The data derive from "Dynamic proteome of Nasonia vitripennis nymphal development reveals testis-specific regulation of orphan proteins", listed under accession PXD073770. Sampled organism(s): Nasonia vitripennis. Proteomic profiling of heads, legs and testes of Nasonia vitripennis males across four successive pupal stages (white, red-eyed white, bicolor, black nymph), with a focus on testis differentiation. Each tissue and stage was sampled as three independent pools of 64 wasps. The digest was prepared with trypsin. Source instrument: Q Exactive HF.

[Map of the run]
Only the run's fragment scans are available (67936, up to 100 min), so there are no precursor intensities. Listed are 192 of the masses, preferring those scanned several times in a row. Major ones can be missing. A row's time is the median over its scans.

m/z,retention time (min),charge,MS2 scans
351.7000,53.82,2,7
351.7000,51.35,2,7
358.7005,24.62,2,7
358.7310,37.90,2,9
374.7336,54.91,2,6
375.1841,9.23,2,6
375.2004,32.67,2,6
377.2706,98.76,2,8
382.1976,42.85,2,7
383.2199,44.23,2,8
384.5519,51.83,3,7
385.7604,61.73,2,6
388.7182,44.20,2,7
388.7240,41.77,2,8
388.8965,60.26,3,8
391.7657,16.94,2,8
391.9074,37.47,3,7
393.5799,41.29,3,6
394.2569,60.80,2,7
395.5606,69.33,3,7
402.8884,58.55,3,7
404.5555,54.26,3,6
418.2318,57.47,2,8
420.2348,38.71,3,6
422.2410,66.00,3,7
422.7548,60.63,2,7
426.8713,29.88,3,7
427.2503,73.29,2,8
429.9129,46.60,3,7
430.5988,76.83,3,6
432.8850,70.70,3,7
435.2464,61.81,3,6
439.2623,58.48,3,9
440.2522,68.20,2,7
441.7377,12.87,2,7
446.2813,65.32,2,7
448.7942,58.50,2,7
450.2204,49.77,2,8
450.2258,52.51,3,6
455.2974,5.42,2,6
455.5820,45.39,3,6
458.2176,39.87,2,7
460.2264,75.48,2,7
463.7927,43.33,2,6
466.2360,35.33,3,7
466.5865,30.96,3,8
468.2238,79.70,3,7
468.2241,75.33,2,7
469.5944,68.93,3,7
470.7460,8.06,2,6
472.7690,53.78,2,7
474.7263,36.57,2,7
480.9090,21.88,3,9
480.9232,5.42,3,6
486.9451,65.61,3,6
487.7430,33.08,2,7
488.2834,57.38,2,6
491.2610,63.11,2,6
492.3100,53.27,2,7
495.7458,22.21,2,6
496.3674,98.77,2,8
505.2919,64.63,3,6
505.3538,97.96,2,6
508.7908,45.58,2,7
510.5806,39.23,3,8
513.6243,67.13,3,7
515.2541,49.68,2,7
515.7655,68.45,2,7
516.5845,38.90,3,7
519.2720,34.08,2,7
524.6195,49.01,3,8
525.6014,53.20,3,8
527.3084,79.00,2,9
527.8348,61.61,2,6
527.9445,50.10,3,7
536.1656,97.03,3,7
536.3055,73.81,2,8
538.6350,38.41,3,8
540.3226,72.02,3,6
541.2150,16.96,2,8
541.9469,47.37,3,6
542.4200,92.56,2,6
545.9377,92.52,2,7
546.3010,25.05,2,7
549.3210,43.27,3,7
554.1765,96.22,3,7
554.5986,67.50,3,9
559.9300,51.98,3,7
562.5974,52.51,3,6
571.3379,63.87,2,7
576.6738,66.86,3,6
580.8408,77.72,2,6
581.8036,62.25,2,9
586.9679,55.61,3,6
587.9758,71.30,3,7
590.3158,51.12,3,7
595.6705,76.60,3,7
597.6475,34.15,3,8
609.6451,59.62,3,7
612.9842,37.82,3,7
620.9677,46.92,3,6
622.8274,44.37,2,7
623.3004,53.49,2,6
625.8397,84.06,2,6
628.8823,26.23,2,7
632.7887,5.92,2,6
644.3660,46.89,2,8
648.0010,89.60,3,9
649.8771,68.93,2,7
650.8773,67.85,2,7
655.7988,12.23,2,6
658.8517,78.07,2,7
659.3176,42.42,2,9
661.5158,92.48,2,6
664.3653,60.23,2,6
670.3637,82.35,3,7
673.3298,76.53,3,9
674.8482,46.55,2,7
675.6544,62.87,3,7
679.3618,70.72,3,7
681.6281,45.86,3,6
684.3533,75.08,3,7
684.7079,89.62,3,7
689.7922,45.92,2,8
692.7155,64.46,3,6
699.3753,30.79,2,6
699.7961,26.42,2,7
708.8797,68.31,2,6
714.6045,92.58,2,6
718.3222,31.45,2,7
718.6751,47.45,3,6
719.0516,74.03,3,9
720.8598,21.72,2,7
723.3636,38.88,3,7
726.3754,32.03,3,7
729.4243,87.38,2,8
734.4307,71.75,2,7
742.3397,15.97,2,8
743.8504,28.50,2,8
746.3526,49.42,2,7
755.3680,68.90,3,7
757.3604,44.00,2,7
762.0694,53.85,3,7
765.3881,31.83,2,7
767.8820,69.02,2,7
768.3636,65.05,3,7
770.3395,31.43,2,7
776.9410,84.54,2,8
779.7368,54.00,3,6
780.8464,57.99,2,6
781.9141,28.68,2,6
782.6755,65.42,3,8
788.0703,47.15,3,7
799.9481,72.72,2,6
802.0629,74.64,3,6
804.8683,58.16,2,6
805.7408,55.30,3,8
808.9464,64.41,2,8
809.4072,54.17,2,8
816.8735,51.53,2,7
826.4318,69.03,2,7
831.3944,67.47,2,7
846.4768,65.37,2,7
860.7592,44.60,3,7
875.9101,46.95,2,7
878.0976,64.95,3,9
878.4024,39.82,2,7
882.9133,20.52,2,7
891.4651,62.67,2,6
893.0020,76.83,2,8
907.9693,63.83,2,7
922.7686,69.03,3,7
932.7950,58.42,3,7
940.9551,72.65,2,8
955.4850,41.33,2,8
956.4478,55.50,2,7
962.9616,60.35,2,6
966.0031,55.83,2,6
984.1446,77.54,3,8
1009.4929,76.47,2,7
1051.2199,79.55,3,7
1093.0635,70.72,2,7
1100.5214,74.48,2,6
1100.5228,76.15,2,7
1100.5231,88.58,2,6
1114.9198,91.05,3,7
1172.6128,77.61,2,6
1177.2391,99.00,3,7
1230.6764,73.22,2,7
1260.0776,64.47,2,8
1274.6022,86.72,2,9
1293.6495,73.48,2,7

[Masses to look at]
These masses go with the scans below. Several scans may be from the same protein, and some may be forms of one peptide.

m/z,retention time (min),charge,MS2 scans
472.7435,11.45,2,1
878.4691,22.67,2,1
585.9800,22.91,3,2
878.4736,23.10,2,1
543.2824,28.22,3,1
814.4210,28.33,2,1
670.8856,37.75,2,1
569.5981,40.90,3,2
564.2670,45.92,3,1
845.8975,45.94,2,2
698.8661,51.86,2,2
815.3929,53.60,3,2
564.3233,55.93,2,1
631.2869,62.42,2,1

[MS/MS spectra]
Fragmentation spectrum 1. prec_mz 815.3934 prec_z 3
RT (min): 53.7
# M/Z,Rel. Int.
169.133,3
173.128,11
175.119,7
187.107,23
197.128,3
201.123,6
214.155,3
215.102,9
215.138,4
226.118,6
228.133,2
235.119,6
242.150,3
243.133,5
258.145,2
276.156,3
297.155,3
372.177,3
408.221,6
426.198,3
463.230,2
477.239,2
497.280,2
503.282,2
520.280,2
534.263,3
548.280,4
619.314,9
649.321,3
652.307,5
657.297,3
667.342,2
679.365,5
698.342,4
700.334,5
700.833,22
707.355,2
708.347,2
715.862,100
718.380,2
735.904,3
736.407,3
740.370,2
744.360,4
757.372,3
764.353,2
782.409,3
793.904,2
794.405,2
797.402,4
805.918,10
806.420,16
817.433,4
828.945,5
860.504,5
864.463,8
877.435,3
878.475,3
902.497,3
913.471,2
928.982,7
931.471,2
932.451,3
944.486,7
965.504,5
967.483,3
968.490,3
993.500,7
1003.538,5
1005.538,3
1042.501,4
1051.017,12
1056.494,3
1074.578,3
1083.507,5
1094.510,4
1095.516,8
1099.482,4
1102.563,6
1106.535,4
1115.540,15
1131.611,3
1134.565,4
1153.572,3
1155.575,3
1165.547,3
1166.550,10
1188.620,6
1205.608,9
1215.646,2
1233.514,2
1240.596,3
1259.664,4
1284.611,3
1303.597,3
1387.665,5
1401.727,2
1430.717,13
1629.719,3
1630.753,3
Possible sequences:
#1 DVEDEEAWIREKEPVAASTNR (prob. 0.99)
Annotated peaks: 187.107 a(2), 1115.540 y(19)^2, 1051.017 y(18)^2, 215.102 b(2), 619.314 y(6), 864.463 y(15)^2, 175.119 y(1), 928.982 y(16)^2, 993.500 y(17)^2, 944.486 y(9), 408.221 y(8)^2, 828.945 y(14)^2, 679.365 y(12)^2, 1042.501 y(18)-NH3^2, 548.280 y(5), 1106.535 y(19)-H2O^2, 1629.719 b(13), 242.150 internal-VAA, 736.407 y(13)^2 M+1, 735.904 y(13)^2, 477.239 y(4), 718.380 y(7)

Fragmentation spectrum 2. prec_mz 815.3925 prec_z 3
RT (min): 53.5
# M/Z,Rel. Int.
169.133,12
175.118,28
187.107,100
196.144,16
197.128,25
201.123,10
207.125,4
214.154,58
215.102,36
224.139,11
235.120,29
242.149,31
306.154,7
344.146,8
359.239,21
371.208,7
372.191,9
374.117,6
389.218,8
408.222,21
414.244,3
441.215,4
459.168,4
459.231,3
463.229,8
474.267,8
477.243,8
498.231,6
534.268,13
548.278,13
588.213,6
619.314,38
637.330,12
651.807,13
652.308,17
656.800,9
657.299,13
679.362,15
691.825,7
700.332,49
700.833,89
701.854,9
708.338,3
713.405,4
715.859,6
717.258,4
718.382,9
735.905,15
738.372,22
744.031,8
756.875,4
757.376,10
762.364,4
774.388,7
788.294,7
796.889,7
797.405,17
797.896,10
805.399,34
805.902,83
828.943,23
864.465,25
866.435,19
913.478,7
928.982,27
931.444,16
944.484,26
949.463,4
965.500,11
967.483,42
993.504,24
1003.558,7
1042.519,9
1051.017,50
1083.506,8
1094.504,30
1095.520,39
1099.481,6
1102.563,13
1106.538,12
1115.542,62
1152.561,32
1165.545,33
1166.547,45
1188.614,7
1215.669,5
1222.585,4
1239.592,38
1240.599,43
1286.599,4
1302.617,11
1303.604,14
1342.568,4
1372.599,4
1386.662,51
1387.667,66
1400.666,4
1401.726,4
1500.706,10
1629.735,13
Same precursor as scan 1 and at about the same time. Recurring here: scan 1's y(12)^2, y(13)^2, y(14)^2, y(15)^2, y(16)^2, y(17)^2, y(18)^2 and y(19)^2.
Possible sequences:
#1 DVEDEEAWIREKEPVAASTNR (prob. 0.99)
Annotated peaks: 187.107 a(2), 1115.542 y(19)^2, 1051.017 y(18)^2, 619.314 y(6), 215.102 b(2), 175.118 y(1), 928.982 y(16)^2, 944.484 y(9), 864.465 y(15)^2, 993.504 y(17)^2, 828.943 y(14)^2, 408.222 y(8)^2, 735.905 y(13)^2, 679.362 y(12)^2, 1629.735 b(13), 548.278 y(5), 1106.538 y(19)-H2O^2, 1500.706 b(12), 718.382 y(7), 344.146 b(3), 744.031 y(19)^3, 477.243 y(4), 371.208 internal-AWI, 788.294 b(7), 588.213 b(5), 374.117 internal-EDE, 717.258 b(6), 459.168 b(4), 1222.585 p^2, 1372.599 b(11), 459.231 y(4)-H2O, 414.244 internal-REK
Likely also present: QIFSGQTQTYDAIR, 2+, precursor 814.41. Ions: 242.149 b(2), 359.239 y(3), 389.218 b(3), 474.267 y(4), 637.330 y(5), 738.372 y(6), 866.435 y(7), 967.483 y(8), 1152.561 y(10), 1239.592 y(11), 1386.662 y(12)

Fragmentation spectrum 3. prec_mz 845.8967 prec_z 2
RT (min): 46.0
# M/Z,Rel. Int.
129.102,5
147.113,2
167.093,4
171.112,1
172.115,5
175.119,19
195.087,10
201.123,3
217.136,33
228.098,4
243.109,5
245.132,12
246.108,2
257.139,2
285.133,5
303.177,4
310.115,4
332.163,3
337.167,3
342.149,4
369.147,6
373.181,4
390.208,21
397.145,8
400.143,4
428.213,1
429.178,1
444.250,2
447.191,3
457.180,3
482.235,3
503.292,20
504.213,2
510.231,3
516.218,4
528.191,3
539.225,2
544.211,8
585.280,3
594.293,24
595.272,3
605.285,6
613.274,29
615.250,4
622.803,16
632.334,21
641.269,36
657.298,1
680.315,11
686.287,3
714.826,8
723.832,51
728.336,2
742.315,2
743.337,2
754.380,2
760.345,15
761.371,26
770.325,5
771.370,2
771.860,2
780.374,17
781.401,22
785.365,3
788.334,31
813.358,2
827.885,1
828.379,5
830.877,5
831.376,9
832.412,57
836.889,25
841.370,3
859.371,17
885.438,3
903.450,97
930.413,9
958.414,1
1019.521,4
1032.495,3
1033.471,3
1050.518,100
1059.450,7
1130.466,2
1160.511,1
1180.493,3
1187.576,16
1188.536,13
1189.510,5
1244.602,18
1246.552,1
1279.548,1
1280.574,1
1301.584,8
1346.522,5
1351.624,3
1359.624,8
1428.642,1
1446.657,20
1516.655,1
Possible sequences:
#1 MLSDGHFAAEEISQR (prob. 0.99)
Annotated peaks: 1050.518 y(9), 903.450 y(8), 832.412 y(7), 723.832 y(13)^2, 641.269 b(6), 217.136 a(2), 788.334 b(7), 613.274 a(6), 761.371 y(6), 836.889 p-H2O^2, 594.293 y(10)^2, 390.208 y(3), 632.334 y(5), 1446.657 y(13), 503.292 y(4), 175.119 y(1), 1244.602 y(11), 859.371 b(8), 780.374 y(14)^2, 622.803 y(11)^2, 1187.576 y(10), 760.345 a(7), 245.132 b(2), 680.315 y(12)^2, 195.087 internal-GH, 831.376 a(8), 930.413 b(9), 1359.624 y(12), 397.145 internal-SDGH, 714.826 y(13)-H2O^2, 1301.584 b(12), 1059.450 b(10), 770.325 b(7)-H2O, 285.133 internal-HF, 303.177 y(2), 373.181 y(3)-NH3, 310.115 internal-DGH, 167.093 internal-GH-CO, 841.370 b(8)-H2O, 201.123 internal-LS, 447.191 b(4), 332.163 b(3), 457.180 internal-DGHF, 885.438 y(8)-H2O, 771.860 y(14)-NH3^2, 257.139 internal-HF-CO, 504.213 b(5), 771.370 y(14)-H2O^2, 1428.642 y(13)-H2O, 1516.655 b(14), 429.178 b(4)-H2O

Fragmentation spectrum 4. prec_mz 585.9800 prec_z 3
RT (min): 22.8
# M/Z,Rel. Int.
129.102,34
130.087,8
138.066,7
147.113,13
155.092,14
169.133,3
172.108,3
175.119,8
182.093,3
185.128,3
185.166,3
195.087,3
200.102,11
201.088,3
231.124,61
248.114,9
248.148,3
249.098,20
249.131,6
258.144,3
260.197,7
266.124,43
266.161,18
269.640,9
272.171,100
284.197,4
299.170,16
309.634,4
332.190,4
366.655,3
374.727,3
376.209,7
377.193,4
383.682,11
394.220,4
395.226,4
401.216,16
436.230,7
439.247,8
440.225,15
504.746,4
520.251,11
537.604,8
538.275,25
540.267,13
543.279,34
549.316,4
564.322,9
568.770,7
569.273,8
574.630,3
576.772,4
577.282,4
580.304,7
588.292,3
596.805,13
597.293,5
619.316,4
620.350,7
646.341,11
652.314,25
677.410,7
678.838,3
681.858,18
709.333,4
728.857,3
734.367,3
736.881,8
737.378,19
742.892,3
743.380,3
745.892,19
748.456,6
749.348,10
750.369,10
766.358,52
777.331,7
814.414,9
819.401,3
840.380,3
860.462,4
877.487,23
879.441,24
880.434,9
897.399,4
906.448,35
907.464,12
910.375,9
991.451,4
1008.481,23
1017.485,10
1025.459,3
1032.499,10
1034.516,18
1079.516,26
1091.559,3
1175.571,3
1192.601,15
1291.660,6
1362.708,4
Possible sequences:
#1 KHQAVLAEINNHEPR (prob. 0.99)
Annotated peaks: 272.171 y(2), 766.358 y(6), 266.124 internal-HQ, 543.279 y(14)^3, 1079.516 y(9), 538.275 y(4), 652.314 y(5), 879.441 y(7), 877.487 b(8), 1008.481 y(8), 737.378 y(13)-NH3^2, 745.892 y(13)^2, 266.161 b(2), 681.858 y(12)^2, 299.170 internal-QAV, 401.216 y(3), 1192.601 y(10), 440.225 y(7)^2, 540.267 y(9)^2, 596.805 y(10)^2, 383.682 y(6)^2, 646.341 y(11)^2, 200.102 internal-QA, 564.322 b(5), 814.414 y(14)^2, 269.640 y(4)^2, 736.881 y(13)-H2O^2, 175.119 y(1), 439.247 b(8)^2, 376.209 b(3)-H2O, 580.304 p-NH3^3, 436.230 internal-HQAV, 677.410 b(6), 1291.660 y(11), 748.456 b(7), 249.131 b(2)-NH3, 377.193 b(3)-NH3, 1362.708 y(12), 991.451 y(8)-NH3, 284.197 internal-AVL, 860.462 b(8)-NH3, 394.220 b(3), 504.746 y(8)^2, 588.292 y(10)-NH3^2, 734.367 b(13)-NH3^2, 201.088 internal-AE, 742.892 b(13)^2, 185.128 internal-LA, 1175.571 y(10)-NH3, 172.108 internal-QA-CO, 248.148 b(2)-H2O, 374.727 b(7)^2

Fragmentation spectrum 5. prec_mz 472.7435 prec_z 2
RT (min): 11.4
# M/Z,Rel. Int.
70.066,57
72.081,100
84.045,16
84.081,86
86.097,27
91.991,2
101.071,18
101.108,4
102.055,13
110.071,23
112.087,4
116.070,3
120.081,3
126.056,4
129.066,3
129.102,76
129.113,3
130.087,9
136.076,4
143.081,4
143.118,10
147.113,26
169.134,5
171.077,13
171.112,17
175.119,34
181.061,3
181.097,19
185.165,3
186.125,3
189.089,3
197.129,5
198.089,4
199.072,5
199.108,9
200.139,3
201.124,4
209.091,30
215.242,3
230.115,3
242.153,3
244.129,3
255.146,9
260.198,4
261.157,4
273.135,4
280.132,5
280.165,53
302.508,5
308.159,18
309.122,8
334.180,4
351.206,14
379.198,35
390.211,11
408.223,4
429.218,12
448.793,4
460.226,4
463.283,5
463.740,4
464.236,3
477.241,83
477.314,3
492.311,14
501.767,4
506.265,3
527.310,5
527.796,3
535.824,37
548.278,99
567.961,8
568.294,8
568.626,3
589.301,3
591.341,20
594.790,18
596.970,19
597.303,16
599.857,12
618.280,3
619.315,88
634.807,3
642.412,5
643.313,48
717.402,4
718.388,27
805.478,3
Against scan 2, this peptide measures about 1499.68 Da lighter. Shared peaks include scan 2's y(1), y(4), y(5), y(6), y(7) and y(8)^2.
Possible sequences:
#1 EPVAASTNR (prob. 0.99)
Annotated peaks: 72.081 imm V, 548.278 y(5), 619.315 y(6), 477.241 y(4), 70.066 imm P, 379.198 b(4)-H2O, 175.119 y(1), 209.091 b(2)-H2O, 718.388 y(7), 308.159 b(3)-H2O, 171.112 internal-VA, 84.045 imm E-H2O, 171.077 internal-ST-H2O, 102.055 a(1), 390.211 y(3), 143.118 internal-VA-CO, 199.108 a(2), 169.134 internal-PV-CO, 197.129 internal-PV, 143.081 internal-AA, 408.223 y(8)^2, 112.087 imm R-NH3, 463.740 p-H2O^2, 129.113 imm R, 189.089 internal-ST, 230.115 internal-AAS, 464.236 p-NH3^2

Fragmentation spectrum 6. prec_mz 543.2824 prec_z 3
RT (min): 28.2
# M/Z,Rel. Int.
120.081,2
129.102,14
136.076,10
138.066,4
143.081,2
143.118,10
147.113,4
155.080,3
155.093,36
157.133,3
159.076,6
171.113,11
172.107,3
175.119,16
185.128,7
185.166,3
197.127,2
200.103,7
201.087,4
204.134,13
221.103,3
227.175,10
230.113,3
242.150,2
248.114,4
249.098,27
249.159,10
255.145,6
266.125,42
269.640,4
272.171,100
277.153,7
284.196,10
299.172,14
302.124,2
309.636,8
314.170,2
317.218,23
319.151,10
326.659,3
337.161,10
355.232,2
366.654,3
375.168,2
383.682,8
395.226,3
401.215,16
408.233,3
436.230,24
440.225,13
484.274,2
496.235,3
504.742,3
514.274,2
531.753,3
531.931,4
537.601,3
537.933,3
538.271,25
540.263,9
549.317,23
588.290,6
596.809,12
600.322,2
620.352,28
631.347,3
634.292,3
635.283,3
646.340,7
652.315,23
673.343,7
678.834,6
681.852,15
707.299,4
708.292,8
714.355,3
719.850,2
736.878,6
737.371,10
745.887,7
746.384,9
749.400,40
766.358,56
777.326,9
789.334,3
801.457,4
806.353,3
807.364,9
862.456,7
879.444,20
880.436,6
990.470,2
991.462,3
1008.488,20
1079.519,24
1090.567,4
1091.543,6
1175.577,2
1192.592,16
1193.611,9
Against scan 4, this peptide measures about 128.09 Da lighter. Recurring here: that scan's y(8)^2, y(9), y(9)^2, y(10), y(10)^2, y(11)^2, y(12)^2 and y(13)^2. Moved by the same mass: that scan's b(3) to 266.125 (b(2) here), b(5) to 436.230 (b(4) here), b(6) to 549.317 (b(5) here), b(7) to 620.352 (b(6) here), b(8) to 749.400 (b(7) here).
Possible sequences:
#1 HQAVLAEINNHEPR (prob. 0.99)
Annotated peaks: 272.171 y(2), 766.358 y(6), 266.125 b(2), 749.400 b(7), 620.352 b(6), 249.098 b(2)-NH3, 538.271 y(4), 436.230 b(4), 1079.519 y(9), 652.315 y(5), 549.317 b(5), 879.444 y(7), 1008.488 y(8), 401.215 y(3), 1192.592 y(10), 175.119 y(1), 681.852 y(12)^2, 299.172 internal-QAV, 440.225 y(7)^2, 596.809 y(10)^2, 171.113 internal-AV, 337.161 b(3), 319.151 b(3)-H2O, 737.371 y(13)-NH3^2, 284.196 internal-AVL, 143.118 internal-AV-CO, 746.384 y(13)^2 M+1, 540.263 y(9)^2, 383.682 y(6)^2, 745.887 y(13)^2, 646.340 y(11)^2, 185.128 internal-LA, 673.343 y(12)-NH3^2, 200.103 internal-QA, 678.834 b(12)^2, 255.145 y(2)-NH3, 588.290 y(10)-NH3^2, 736.878 y(13)-H2O^2, 201.087 internal-AE, 1090.567 b(10), 248.114 b(2)-H2O, 269.640 y(4)^2, 537.933 p-NH3^3 M+1, 496.235 y(8)-NH3^2, 408.233 a(4), 504.742 y(8)^2, 326.659 y(5)^2, 635.283 y(5)-NH3, 531.753 y(9)-NH3^2, 537.601 p-NH3^3, 991.462 y(8)-NH3, 172.107 internal-QA-CO, 157.133 internal-LA-CO, 990.470 y(8)-H2O, 314.170 internal-LAE, 1175.577 y(10)-NH3, 375.168 y(6)-NH3^2, 355.232 internal-AVLA

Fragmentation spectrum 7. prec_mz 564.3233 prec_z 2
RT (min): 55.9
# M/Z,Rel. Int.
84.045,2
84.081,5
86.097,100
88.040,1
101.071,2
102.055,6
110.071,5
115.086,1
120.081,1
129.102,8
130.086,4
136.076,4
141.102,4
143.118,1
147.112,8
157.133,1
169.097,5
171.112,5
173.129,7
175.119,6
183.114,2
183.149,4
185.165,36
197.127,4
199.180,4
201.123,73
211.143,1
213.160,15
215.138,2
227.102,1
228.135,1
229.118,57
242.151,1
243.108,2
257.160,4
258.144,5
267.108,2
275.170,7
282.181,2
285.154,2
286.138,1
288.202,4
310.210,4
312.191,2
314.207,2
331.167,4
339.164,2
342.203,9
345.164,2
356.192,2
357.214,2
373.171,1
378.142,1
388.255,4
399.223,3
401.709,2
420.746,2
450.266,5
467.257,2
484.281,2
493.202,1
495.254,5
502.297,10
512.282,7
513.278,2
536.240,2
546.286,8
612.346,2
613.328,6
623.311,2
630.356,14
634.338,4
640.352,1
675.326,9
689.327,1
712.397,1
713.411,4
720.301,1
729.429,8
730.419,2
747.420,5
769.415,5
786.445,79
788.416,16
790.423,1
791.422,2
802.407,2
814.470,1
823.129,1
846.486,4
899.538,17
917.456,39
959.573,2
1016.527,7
Possible sequences:
#1 DLIGVQNLQK (prob. 0.99)
Annotated peaks: 86.097 imm L/I, 786.445 y(7), 201.123 a(2), 229.118 b(2), 899.538 y(8), 630.356 y(5), 502.297 y(4), 342.203 b(3), 129.102 y(1)-H2O, 729.429 y(6), 147.112 y(1), 275.170 y(2), 613.328 y(5)-NH3, 258.144 y(2)-NH3, 450.266 y(8)^2, 84.081 imm K-NH3, 171.112 internal-IG, 769.415 y(7)-NH3, 257.160 y(2)-H2O, 130.086 y(1)-NH3, 388.255 y(3), 399.223 b(4), 101.071 imm Q, 84.045 imm Q-NH3, 314.207 a(3), 285.154 internal-GVQ, 356.192 internal-QNL, 243.108 internal-QN, 712.397 y(6)-NH3, 242.151 internal-LQ, 228.135 internal-VQ, 88.040 a(1), 143.118 internal-IG-CO
Likely also present: IVELEEELR, 2+, precursor 565.31. Ions: 175.119 y(1), 213.160 b(2), 288.202 y(2), 546.286 y(4), 675.326 y(5), 788.416 y(6), 917.456 y(7), 1016.527 y(8)

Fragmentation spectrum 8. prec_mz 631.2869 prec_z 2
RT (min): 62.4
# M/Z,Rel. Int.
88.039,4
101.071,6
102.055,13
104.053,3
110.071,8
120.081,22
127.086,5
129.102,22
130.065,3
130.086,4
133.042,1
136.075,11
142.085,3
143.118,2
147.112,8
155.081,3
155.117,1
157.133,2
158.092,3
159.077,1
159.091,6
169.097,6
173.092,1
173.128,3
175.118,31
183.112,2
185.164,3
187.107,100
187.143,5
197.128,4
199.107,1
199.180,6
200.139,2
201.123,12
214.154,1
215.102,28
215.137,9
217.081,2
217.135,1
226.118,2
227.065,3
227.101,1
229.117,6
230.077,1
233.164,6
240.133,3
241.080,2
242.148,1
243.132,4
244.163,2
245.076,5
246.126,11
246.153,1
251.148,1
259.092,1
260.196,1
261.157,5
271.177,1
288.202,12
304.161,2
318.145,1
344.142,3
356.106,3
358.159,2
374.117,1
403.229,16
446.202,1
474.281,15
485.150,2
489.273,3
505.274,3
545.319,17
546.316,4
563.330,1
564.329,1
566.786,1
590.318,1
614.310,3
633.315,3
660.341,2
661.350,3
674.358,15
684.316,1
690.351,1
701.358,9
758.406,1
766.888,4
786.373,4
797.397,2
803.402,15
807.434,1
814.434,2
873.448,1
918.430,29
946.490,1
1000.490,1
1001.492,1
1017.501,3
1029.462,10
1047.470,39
Relative to scan 2, the neutral mass is about 1182.60 Da lighter. Shared peaks include scan 2's b(2), b(3) and y(1).
Possible sequences:
#1 DVEDEEAWIR (prob. 0.99)
Annotated peaks: 187.107 a(2), 1047.470 y(8), 175.118 y(1), 918.430 y(7), 215.102 b(2), 545.319 y(4), 474.281 y(3), 803.402 y(6), 674.358 y(5), 102.055 imm E, 288.202 y(2), 201.123 internal-VE-CO, 1029.462 y(8)-H2O, 159.091 imm W, 229.117 internal-VE, 245.076 internal-ED, 786.373 y(6)-NH3, 88.039 a(1), 227.065 internal-ED-H2O, 356.106 internal-EDE-H2O, 158.092 y(1)-NH3, 344.142 b(3), 241.080 internal-EE-H2O, 217.081 internal-ED-CO, 271.177 y(2)-NH3, 259.092 internal-EE, 374.117 internal-EDE

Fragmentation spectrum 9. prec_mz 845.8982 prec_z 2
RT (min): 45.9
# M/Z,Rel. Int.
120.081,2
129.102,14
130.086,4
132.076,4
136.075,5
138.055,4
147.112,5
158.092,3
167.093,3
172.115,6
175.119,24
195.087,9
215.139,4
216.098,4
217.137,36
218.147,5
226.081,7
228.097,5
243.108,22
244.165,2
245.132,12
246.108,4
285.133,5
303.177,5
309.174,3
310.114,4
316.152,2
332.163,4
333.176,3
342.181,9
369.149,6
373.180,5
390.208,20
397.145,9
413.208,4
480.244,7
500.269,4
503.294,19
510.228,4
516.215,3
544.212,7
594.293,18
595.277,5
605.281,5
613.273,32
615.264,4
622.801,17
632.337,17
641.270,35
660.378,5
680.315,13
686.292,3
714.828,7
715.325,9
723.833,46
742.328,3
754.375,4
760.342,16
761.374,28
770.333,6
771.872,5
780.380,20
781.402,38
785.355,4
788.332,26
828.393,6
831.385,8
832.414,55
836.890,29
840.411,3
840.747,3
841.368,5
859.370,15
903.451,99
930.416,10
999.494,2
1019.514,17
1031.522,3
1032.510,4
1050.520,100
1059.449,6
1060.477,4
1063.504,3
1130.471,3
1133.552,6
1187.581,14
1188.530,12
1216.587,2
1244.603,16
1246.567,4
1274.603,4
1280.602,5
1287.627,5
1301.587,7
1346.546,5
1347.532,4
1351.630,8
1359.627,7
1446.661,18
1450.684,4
The same precursor as scan 3 and at about the same time. The peaks in common include that scan's y(10)^2, y(11), y(11)^2, y(12), y(12)^2, y(13), y(13)^2 and y(14)^2.
Possible sequences:
#1 MLSDGHFAAEEISQR (prob. 0.99)
Annotated peaks: 1050.520 y(9), 903.451 y(8), 832.414 y(7), 723.833 y(13)^2, 217.137 a(2), 641.270 b(6), 613.273 a(6), 836.890 p-H2O^2, 761.374 y(6), 788.332 b(7), 175.119 y(1), 390.208 y(3), 780.380 y(14)^2, 503.294 y(4), 1446.661 y(13), 594.293 y(10)^2, 622.801 y(11)^2, 632.337 y(5), 760.342 a(7), 1244.603 y(11), 859.370 b(8), 1187.581 y(10), 680.315 y(12)^2, 245.132 b(2), 930.416 b(9), 195.087 internal-GH, 397.145 internal-SDGH, 715.325 y(13)-NH3^2, 831.385 a(8), 1301.587 b(12), 714.828 y(13)-H2O^2, 1359.627 y(12), 1059.449 b(10), 770.333 b(7)-H2O, 303.177 y(2), 373.180 y(3)-NH3, 285.133 internal-HF, 841.368 b(8)-H2O, 310.114 internal-DGH, 332.163 b(3), 216.098 internal-SQ, 1032.510 y(9)-H2O, 158.092 y(1)-NH3, 167.093 internal-GH-CO, 316.152 internal-LSD, 120.081 imm F

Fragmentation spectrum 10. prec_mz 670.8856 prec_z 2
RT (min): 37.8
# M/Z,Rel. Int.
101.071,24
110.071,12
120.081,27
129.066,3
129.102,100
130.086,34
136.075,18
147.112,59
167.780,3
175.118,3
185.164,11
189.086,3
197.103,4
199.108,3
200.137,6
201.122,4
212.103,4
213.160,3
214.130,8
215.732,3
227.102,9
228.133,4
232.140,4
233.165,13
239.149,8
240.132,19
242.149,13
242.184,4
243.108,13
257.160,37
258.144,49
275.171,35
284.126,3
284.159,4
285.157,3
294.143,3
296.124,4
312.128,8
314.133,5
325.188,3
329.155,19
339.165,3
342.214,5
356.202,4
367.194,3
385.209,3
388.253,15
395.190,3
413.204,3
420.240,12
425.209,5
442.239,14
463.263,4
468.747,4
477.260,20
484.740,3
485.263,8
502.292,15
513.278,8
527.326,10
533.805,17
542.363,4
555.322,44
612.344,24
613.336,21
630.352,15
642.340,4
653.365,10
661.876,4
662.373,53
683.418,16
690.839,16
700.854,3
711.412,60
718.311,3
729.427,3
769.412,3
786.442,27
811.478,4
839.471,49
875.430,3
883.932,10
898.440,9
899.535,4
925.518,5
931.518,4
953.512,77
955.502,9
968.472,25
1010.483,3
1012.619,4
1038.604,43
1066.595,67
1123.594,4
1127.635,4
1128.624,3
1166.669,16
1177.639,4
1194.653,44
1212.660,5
Compared with scan 7, this peptide measures about 213.12 Da heavier. Shared peaks include that scan's y(1), y(2), y(3), y(4), y(5), y(6), y(7) and y(8). Moved by the same mass: scan 7's b(2) to 442.239 (b(4) here), b(3) to 555.322 (b(5) here), b(4) to 612.344 (b(6) here).
Possible sequences:
#1 GRDLIGVQNLQK (prob. 0.99)
Annotated peaks: 129.102 y(1)-H2O, 953.512 b(9), 1066.595 b(10), 711.412 b(7), 147.112 y(1), 662.373 p-NH3^2, 839.471 b(8), 258.144 y(2)-NH3, 1194.653 b(11), 555.322 b(5), 1038.604 a(10), 257.160 y(2)-H2O, 275.171 y(2), 130.086 y(1)-NH3, 786.442 y(7), 101.071 imm Q, 612.344 b(6), 477.260 b(9)^2, 329.155 b(3), 533.805 b(10)^2, 683.418 a(7), 388.253 y(3), 630.352 y(5), 502.292 y(4), 442.239 b(4), 242.149 internal-LQ, 243.108 internal-QN, 420.240 b(8)^2, 527.326 a(5), 214.130 b(2), 485.263 y(4)-NH3, 312.128 b(3)-NH3, 200.137 internal-VQ-CO, 425.209 b(4)-NH3, 925.518 a(9), 468.747 b(9)-NH3^2, 228.133 internal-VQ, 899.535 y(8), 811.478 a(8), 1012.619 y(9), 197.103 b(2)-NH3, 661.876 p-H2O^2, 1177.639 b(11)-NH3, 1127.635 y(10), 385.209 y(7)-NH3^2, 769.412 y(7)-NH3, 729.427 y(6)

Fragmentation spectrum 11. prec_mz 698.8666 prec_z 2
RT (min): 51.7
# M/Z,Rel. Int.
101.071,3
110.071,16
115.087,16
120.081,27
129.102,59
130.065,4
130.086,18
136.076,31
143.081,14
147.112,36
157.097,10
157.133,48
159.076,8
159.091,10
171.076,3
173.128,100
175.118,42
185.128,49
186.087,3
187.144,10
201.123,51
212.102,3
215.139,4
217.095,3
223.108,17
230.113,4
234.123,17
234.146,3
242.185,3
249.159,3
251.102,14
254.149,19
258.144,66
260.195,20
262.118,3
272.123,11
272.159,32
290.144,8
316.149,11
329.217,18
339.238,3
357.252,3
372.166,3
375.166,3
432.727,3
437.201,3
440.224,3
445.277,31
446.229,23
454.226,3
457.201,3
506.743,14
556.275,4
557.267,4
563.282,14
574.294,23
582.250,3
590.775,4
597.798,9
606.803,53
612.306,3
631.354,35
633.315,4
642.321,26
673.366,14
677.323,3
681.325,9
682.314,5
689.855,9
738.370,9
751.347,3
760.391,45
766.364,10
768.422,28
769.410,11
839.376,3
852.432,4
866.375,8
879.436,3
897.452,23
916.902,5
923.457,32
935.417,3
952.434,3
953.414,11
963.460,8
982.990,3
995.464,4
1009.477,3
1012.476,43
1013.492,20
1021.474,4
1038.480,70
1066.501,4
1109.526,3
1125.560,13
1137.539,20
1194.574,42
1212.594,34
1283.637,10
Possible sequences:
#1 LASLDEHWGQLK (prob. 0.99)
Annotated peaks: 173.128 internal-SL-CO, 129.102 y(1)-H2O, 606.803 y(10)^2, 201.123 internal-SL, 185.128 b(2), 157.133 a(2), 1012.476 y(8), 1194.574 y(10)-H2O, 147.112 y(1), 631.354 y(5), 1212.594 y(10), 272.159 b(3), 445.277 y(4), 768.422 y(6), 642.321 y(11)^2, 897.452 y(7), 1137.539 b(10), 260.195 y(2), 254.149 b(3)-H2O, 130.086 y(1)-NH3, 110.071 imm H, 563.282 y(9)^2, 506.743 y(8)^2, 1125.560 y(9), 316.149 internal-SLD, 766.364 b(7), 159.091 imm W, 1283.637 y(11), 597.798 y(10)-H2O^2, 689.855 p-H2O^2, 738.370 a(7), 159.076 internal-AS, 633.315 y(11)-H2O^2, 995.464 y(8)-NH3, 879.436 y(7)-H2O, 101.071 imm Q, 952.434 b(8), 1009.477 b(9), 440.224 y(7)-H2O^2, 1109.526 a(10), 372.166 internal-WGQ, 186.087 internal-GQ, 242.185 y(2)-H2O

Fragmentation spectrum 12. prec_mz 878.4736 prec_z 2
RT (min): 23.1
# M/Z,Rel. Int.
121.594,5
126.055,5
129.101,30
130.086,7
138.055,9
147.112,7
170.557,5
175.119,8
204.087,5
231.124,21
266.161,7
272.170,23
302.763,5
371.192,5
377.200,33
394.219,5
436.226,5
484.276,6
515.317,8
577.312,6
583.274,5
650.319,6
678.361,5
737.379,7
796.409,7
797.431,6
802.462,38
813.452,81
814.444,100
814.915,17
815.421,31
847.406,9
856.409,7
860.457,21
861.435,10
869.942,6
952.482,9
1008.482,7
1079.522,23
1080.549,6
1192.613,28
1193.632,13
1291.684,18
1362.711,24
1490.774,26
Same neutral mass as scan 4, at another charge and at about the same time. The peaks in common include that scan's b(3), y(1), y(2), y(8), y(9), y(10), y(11) and y(12).
Possible sequences:
#1 KHQAVLAEINNHEPR (prob. 0.90)
Annotated peaks: 1192.613 y(10), 1490.774 y(13), 1362.711 y(12), 1079.522 y(9), 272.170 y(2), 860.457 b(8)-NH3, 1291.684 y(11), 861.435 y(7)-H2O, 175.119 y(1), 737.379 y(13)-NH3^2, 266.161 b(2), 1008.482 y(8), 869.942 p-NH3^2, 394.219 b(3), 678.361 b(12)^2

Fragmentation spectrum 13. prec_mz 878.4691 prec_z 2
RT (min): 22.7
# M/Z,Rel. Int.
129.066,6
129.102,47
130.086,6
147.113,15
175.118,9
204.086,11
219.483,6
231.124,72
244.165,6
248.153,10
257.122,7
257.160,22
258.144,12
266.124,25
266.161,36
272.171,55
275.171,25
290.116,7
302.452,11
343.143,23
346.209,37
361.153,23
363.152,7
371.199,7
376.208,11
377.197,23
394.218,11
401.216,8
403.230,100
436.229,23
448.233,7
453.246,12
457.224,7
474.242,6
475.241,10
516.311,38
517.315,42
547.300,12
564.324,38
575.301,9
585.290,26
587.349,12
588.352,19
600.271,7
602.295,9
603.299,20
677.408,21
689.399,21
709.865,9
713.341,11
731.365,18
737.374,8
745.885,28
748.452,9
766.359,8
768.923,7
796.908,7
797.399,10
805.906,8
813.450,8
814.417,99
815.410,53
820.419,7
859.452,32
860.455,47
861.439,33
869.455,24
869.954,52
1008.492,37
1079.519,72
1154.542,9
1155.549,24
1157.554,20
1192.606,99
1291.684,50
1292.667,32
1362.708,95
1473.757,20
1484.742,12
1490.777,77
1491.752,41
The same neutral mass as scan 4, at another charge and at about the same time. The peaks in common include that scan's y(6), y(8), y(9), y(10), y(11), y(12), y(13)^2 and y(14)^2.
Possible sequences:
#1 KHQAVLAEINNHEPR (prob. 0.99)
Annotated peaks: 1192.606 y(10), 814.417 y(14)^2, 1362.708 y(12), 1490.777 y(13), 1079.519 y(9), 272.171 y(2), 869.954 p-NH3^2, 1291.684 y(11), 860.455 b(8)-NH3, 564.324 b(5), 1008.492 y(8), 266.161 b(2), 861.439 y(7)-H2O, 745.885 y(13)^2, 266.124 internal-HQ, 869.455 p-H2O^2, 436.229 internal-HQAV, 377.197 b(3)-NH3, 677.408 b(6), 1473.757 y(13)-NH3, 547.300 b(5)-NH3, 1484.742 b(13), 376.208 b(3)-H2O, 394.218 b(3), 248.153 b(2)-H2O, 748.452 b(7), 175.118 y(1), 737.374 y(13)-NH3^2, 805.906 y(14)-NH3^2, 766.359 y(6), 401.216 y(3), 448.233 b(4)-NH3

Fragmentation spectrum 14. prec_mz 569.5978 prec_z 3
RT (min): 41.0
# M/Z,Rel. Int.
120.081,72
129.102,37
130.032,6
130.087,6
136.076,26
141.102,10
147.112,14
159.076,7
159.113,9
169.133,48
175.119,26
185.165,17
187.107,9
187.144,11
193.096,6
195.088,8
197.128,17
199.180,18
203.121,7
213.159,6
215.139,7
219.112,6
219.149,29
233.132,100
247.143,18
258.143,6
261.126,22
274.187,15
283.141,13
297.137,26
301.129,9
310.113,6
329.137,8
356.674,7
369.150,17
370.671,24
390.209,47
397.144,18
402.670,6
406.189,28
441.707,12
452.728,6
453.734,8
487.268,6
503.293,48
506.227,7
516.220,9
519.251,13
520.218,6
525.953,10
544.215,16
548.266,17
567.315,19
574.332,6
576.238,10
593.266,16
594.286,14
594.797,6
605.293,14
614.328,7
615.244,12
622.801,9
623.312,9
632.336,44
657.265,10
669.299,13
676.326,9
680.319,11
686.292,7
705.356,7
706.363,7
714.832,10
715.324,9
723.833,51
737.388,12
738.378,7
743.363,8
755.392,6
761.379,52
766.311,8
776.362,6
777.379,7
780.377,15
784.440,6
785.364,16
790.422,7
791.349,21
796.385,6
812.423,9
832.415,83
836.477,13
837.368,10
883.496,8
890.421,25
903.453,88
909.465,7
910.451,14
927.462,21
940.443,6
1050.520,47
Relative to scan 9, this peptide measures about 15.99 Da heavier. Recurring here: scan 9's y(6), y(7), y(8), y(9), y(11)^2, y(12)^2, y(13)^2 and y(14)^2. Shifted by that mass: that scan's b(2) to 261.126, b(6) to 657.265.
Possible sequences:
#1 M[Oxidation]LSDGHFAAEEISQR (prob. 0.99)
Annotated peaks: 233.132 a(2), 903.453 y(8), 832.415 y(7), 120.081 imm F, 761.379 y(6), 723.833 y(13)^2, 503.293 y(4), 390.209 y(3), 1050.520 y(9), 632.336 y(5), 175.119 y(1), 261.126 b(2), 397.144 internal-SDGH, 548.266 p-CH4SO^3, 197.128 b(2)-CH4SO, 593.266 b(6)-CH4SO, 780.377 y(14)^2, 680.319 y(12)^2, 657.265 b(6), 714.832 y(13)-H2O^2, 622.801 y(11)^2, 715.324 y(13)-NH3^2, 195.088 internal-GH, 329.137 b(6)^2, 743.363 y(6)-H2O, 614.328 y(5)-H2O, 402.670 b(7)^2, 219.112 internal-FA, 310.113 internal-DGH

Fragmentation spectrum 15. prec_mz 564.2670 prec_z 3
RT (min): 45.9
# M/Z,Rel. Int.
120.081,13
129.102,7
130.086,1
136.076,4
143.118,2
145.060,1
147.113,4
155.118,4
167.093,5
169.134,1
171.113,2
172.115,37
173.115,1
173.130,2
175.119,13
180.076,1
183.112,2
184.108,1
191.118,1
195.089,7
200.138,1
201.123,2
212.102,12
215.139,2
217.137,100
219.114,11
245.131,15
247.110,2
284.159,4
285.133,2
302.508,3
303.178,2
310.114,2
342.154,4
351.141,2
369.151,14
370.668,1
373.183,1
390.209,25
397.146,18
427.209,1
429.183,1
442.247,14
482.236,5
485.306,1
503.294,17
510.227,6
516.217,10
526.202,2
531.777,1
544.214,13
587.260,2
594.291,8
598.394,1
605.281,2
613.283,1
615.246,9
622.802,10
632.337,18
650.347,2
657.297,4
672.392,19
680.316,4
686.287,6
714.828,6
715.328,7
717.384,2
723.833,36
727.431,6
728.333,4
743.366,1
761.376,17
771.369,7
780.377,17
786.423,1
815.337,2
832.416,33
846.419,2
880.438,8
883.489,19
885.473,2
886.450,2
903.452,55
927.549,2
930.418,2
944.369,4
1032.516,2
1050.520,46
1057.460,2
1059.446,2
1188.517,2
The same neutral mass as scan 3, at another charge and at about the same time. The peaks in common include that scan's y(7), y(8), y(9), y(10)^2, y(11)^2, y(12)^2, y(13)^2 and y(14)^2.
Possible sequences:
#1 MLSDGHFAAEEISQR (prob. 0.99)
Annotated peaks: 217.137 a(2), 903.452 y(8), 1050.520 y(9), 723.833 y(13)^2, 832.416 y(7), 390.209 y(3), 632.337 y(5), 397.146 internal-SDGH, 503.294 y(4), 780.377 y(14)^2, 761.376 y(6), 245.131 b(2), 120.081 imm F, 175.119 y(1), 219.114 internal-FA, 622.802 y(11)^2, 594.291 y(10)^2, 195.089 internal-GH, 715.328 y(13)-NH3^2, 771.369 y(14)-H2O^2, 714.828 y(13)-H2O^2, 167.093 internal-GH-CO, 680.316 y(12)^2, 342.154 internal-GHF, 173.130 internal-LS-CO, 303.178 y(2), 285.133 internal-HF, 201.123 internal-LS, 310.114 internal-DGH, 1032.516 y(9)-H2O, 930.418 b(9), 1059.446 b(10), 183.112 internal-LS-H2O, 743.366 y(6)-H2O, 429.183 b(4)-H2O, 191.118 internal-FA-CO, 427.209 internal-HFAA, 373.183 y(3)-NH3

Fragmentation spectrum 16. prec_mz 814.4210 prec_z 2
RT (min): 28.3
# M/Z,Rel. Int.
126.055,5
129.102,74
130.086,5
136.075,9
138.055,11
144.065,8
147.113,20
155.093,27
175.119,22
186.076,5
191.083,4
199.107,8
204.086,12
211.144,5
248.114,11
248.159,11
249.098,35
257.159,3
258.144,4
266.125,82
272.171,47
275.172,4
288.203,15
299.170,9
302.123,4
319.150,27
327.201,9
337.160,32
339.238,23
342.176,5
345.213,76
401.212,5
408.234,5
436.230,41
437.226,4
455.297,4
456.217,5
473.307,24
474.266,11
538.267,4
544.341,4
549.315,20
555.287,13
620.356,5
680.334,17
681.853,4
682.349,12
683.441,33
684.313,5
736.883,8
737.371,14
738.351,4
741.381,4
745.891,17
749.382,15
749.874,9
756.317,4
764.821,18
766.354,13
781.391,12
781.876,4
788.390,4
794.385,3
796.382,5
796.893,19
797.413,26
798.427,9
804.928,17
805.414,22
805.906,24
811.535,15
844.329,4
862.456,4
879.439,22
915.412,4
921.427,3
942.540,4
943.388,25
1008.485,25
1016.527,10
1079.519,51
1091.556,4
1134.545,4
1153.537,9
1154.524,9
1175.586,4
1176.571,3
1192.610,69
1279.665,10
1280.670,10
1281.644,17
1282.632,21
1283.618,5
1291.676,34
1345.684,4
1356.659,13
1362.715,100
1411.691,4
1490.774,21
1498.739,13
The same neutral mass as scan 6, at another charge and at about the same time. Shared peaks include scan 6's y(4), y(6), y(7), y(8), y(9), y(10), y(12)^2 and y(13)^2.
Possible sequences:
#1 HQAVLAEINNHEPR (prob. 0.99)
Annotated peaks: 1362.715 y(12), 266.125 b(2), 1192.610 y(10), 1079.519 y(9), 272.171 y(2), 436.230 b(4), 249.098 b(2)-NH3, 1291.676 y(11), 337.160 b(3), 319.150 b(3)-H2O, 1008.485 y(8), 805.906 p-NH3^2, 805.414 p-H2O^2, 879.439 y(7), 175.119 y(1), 1490.774 y(13), 549.315 b(5), 745.891 y(13)^2, 749.382 b(7), 737.371 y(13)-NH3^2, 1356.659 b(12), 766.354 y(6), 248.114 b(2)-H2O, 299.170 internal-QAV, 736.883 y(13)-H2O^2, 408.234 a(4), 342.176 internal-INN, 401.212 y(3), 620.356 b(6), 1345.684 y(12)-NH3, 1175.586 y(10)-NH3, 538.267 y(4), 681.853 y(12)^2
Likely also present: KSMSSYC[Carbamidomethyl]VPLKPTK, 2+, precursor 813.42. Ions: 147.113 y(1), 248.159 y(2), 345.213 y(3), 473.307 y(4), 683.441 y(6), 844.329 b(7), 942.540 y(8), 1153.537 b(10), 1279.665 y(11)

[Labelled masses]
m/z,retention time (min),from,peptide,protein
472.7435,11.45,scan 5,EPVAASTNR,Spectrin alpha chain (A0A7M7IPM5)
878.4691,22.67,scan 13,KHQAVLAEINNHEPR,Spectrin alpha chain (A0A7M7IPM5)
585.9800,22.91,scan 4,KHQAVLAEINNHEPR,Spectrin alpha chain (A0A7M7IPM5)
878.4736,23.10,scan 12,KHQAVLAEINNHEPR,Spectrin alpha chain (A0A7M7IPM5)
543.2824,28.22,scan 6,HQAVLAEINNHEPR,Spectrin alpha chain (A0A7M7IPM5)
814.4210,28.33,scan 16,HQAVLAEINNHEPR,Spectrin alpha chain (A0A7M7IPM5)
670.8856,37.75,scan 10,GRDLIGVQNLQK,Spectrin alpha chain (A0A7M7IPM5)
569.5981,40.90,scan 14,M[Oxidation]LSDGHFAAEEISQR,Spectrin alpha chain (A0A7M7IPM5)
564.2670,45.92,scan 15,MLSDGHFAAEEISQR,Spectrin alpha chain (A0A7M7IPM5)
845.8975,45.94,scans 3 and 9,MLSDGHFAAEEISQR,Spectrin alpha chain (A0A7M7IPM5)
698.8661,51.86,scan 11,LASLDEHWGQLK,Spectrin alpha chain (A0A7M7IPM5)
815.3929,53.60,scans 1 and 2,DVEDEEAWIREKEPVAASTNR,Spectrin alpha chain (A0A7M7IPM5)
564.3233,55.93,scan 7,DLIGVQNLQK,Spectrin alpha chain (A0A7M7IPM5)
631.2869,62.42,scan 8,DVEDEEAWIR,Spectrin alpha chain (A0A7M7IPM5)

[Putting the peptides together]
- Scans 1, 2, 3, 4, 5, 6, 7, 8, 9, 10, 11, 12, 13, 14, 15 and 16: 9 peptides of Spectrin alpha chain (A0A7M7IPM5). These scans cover residues 797-844 and 855-881 of its 2436 residues.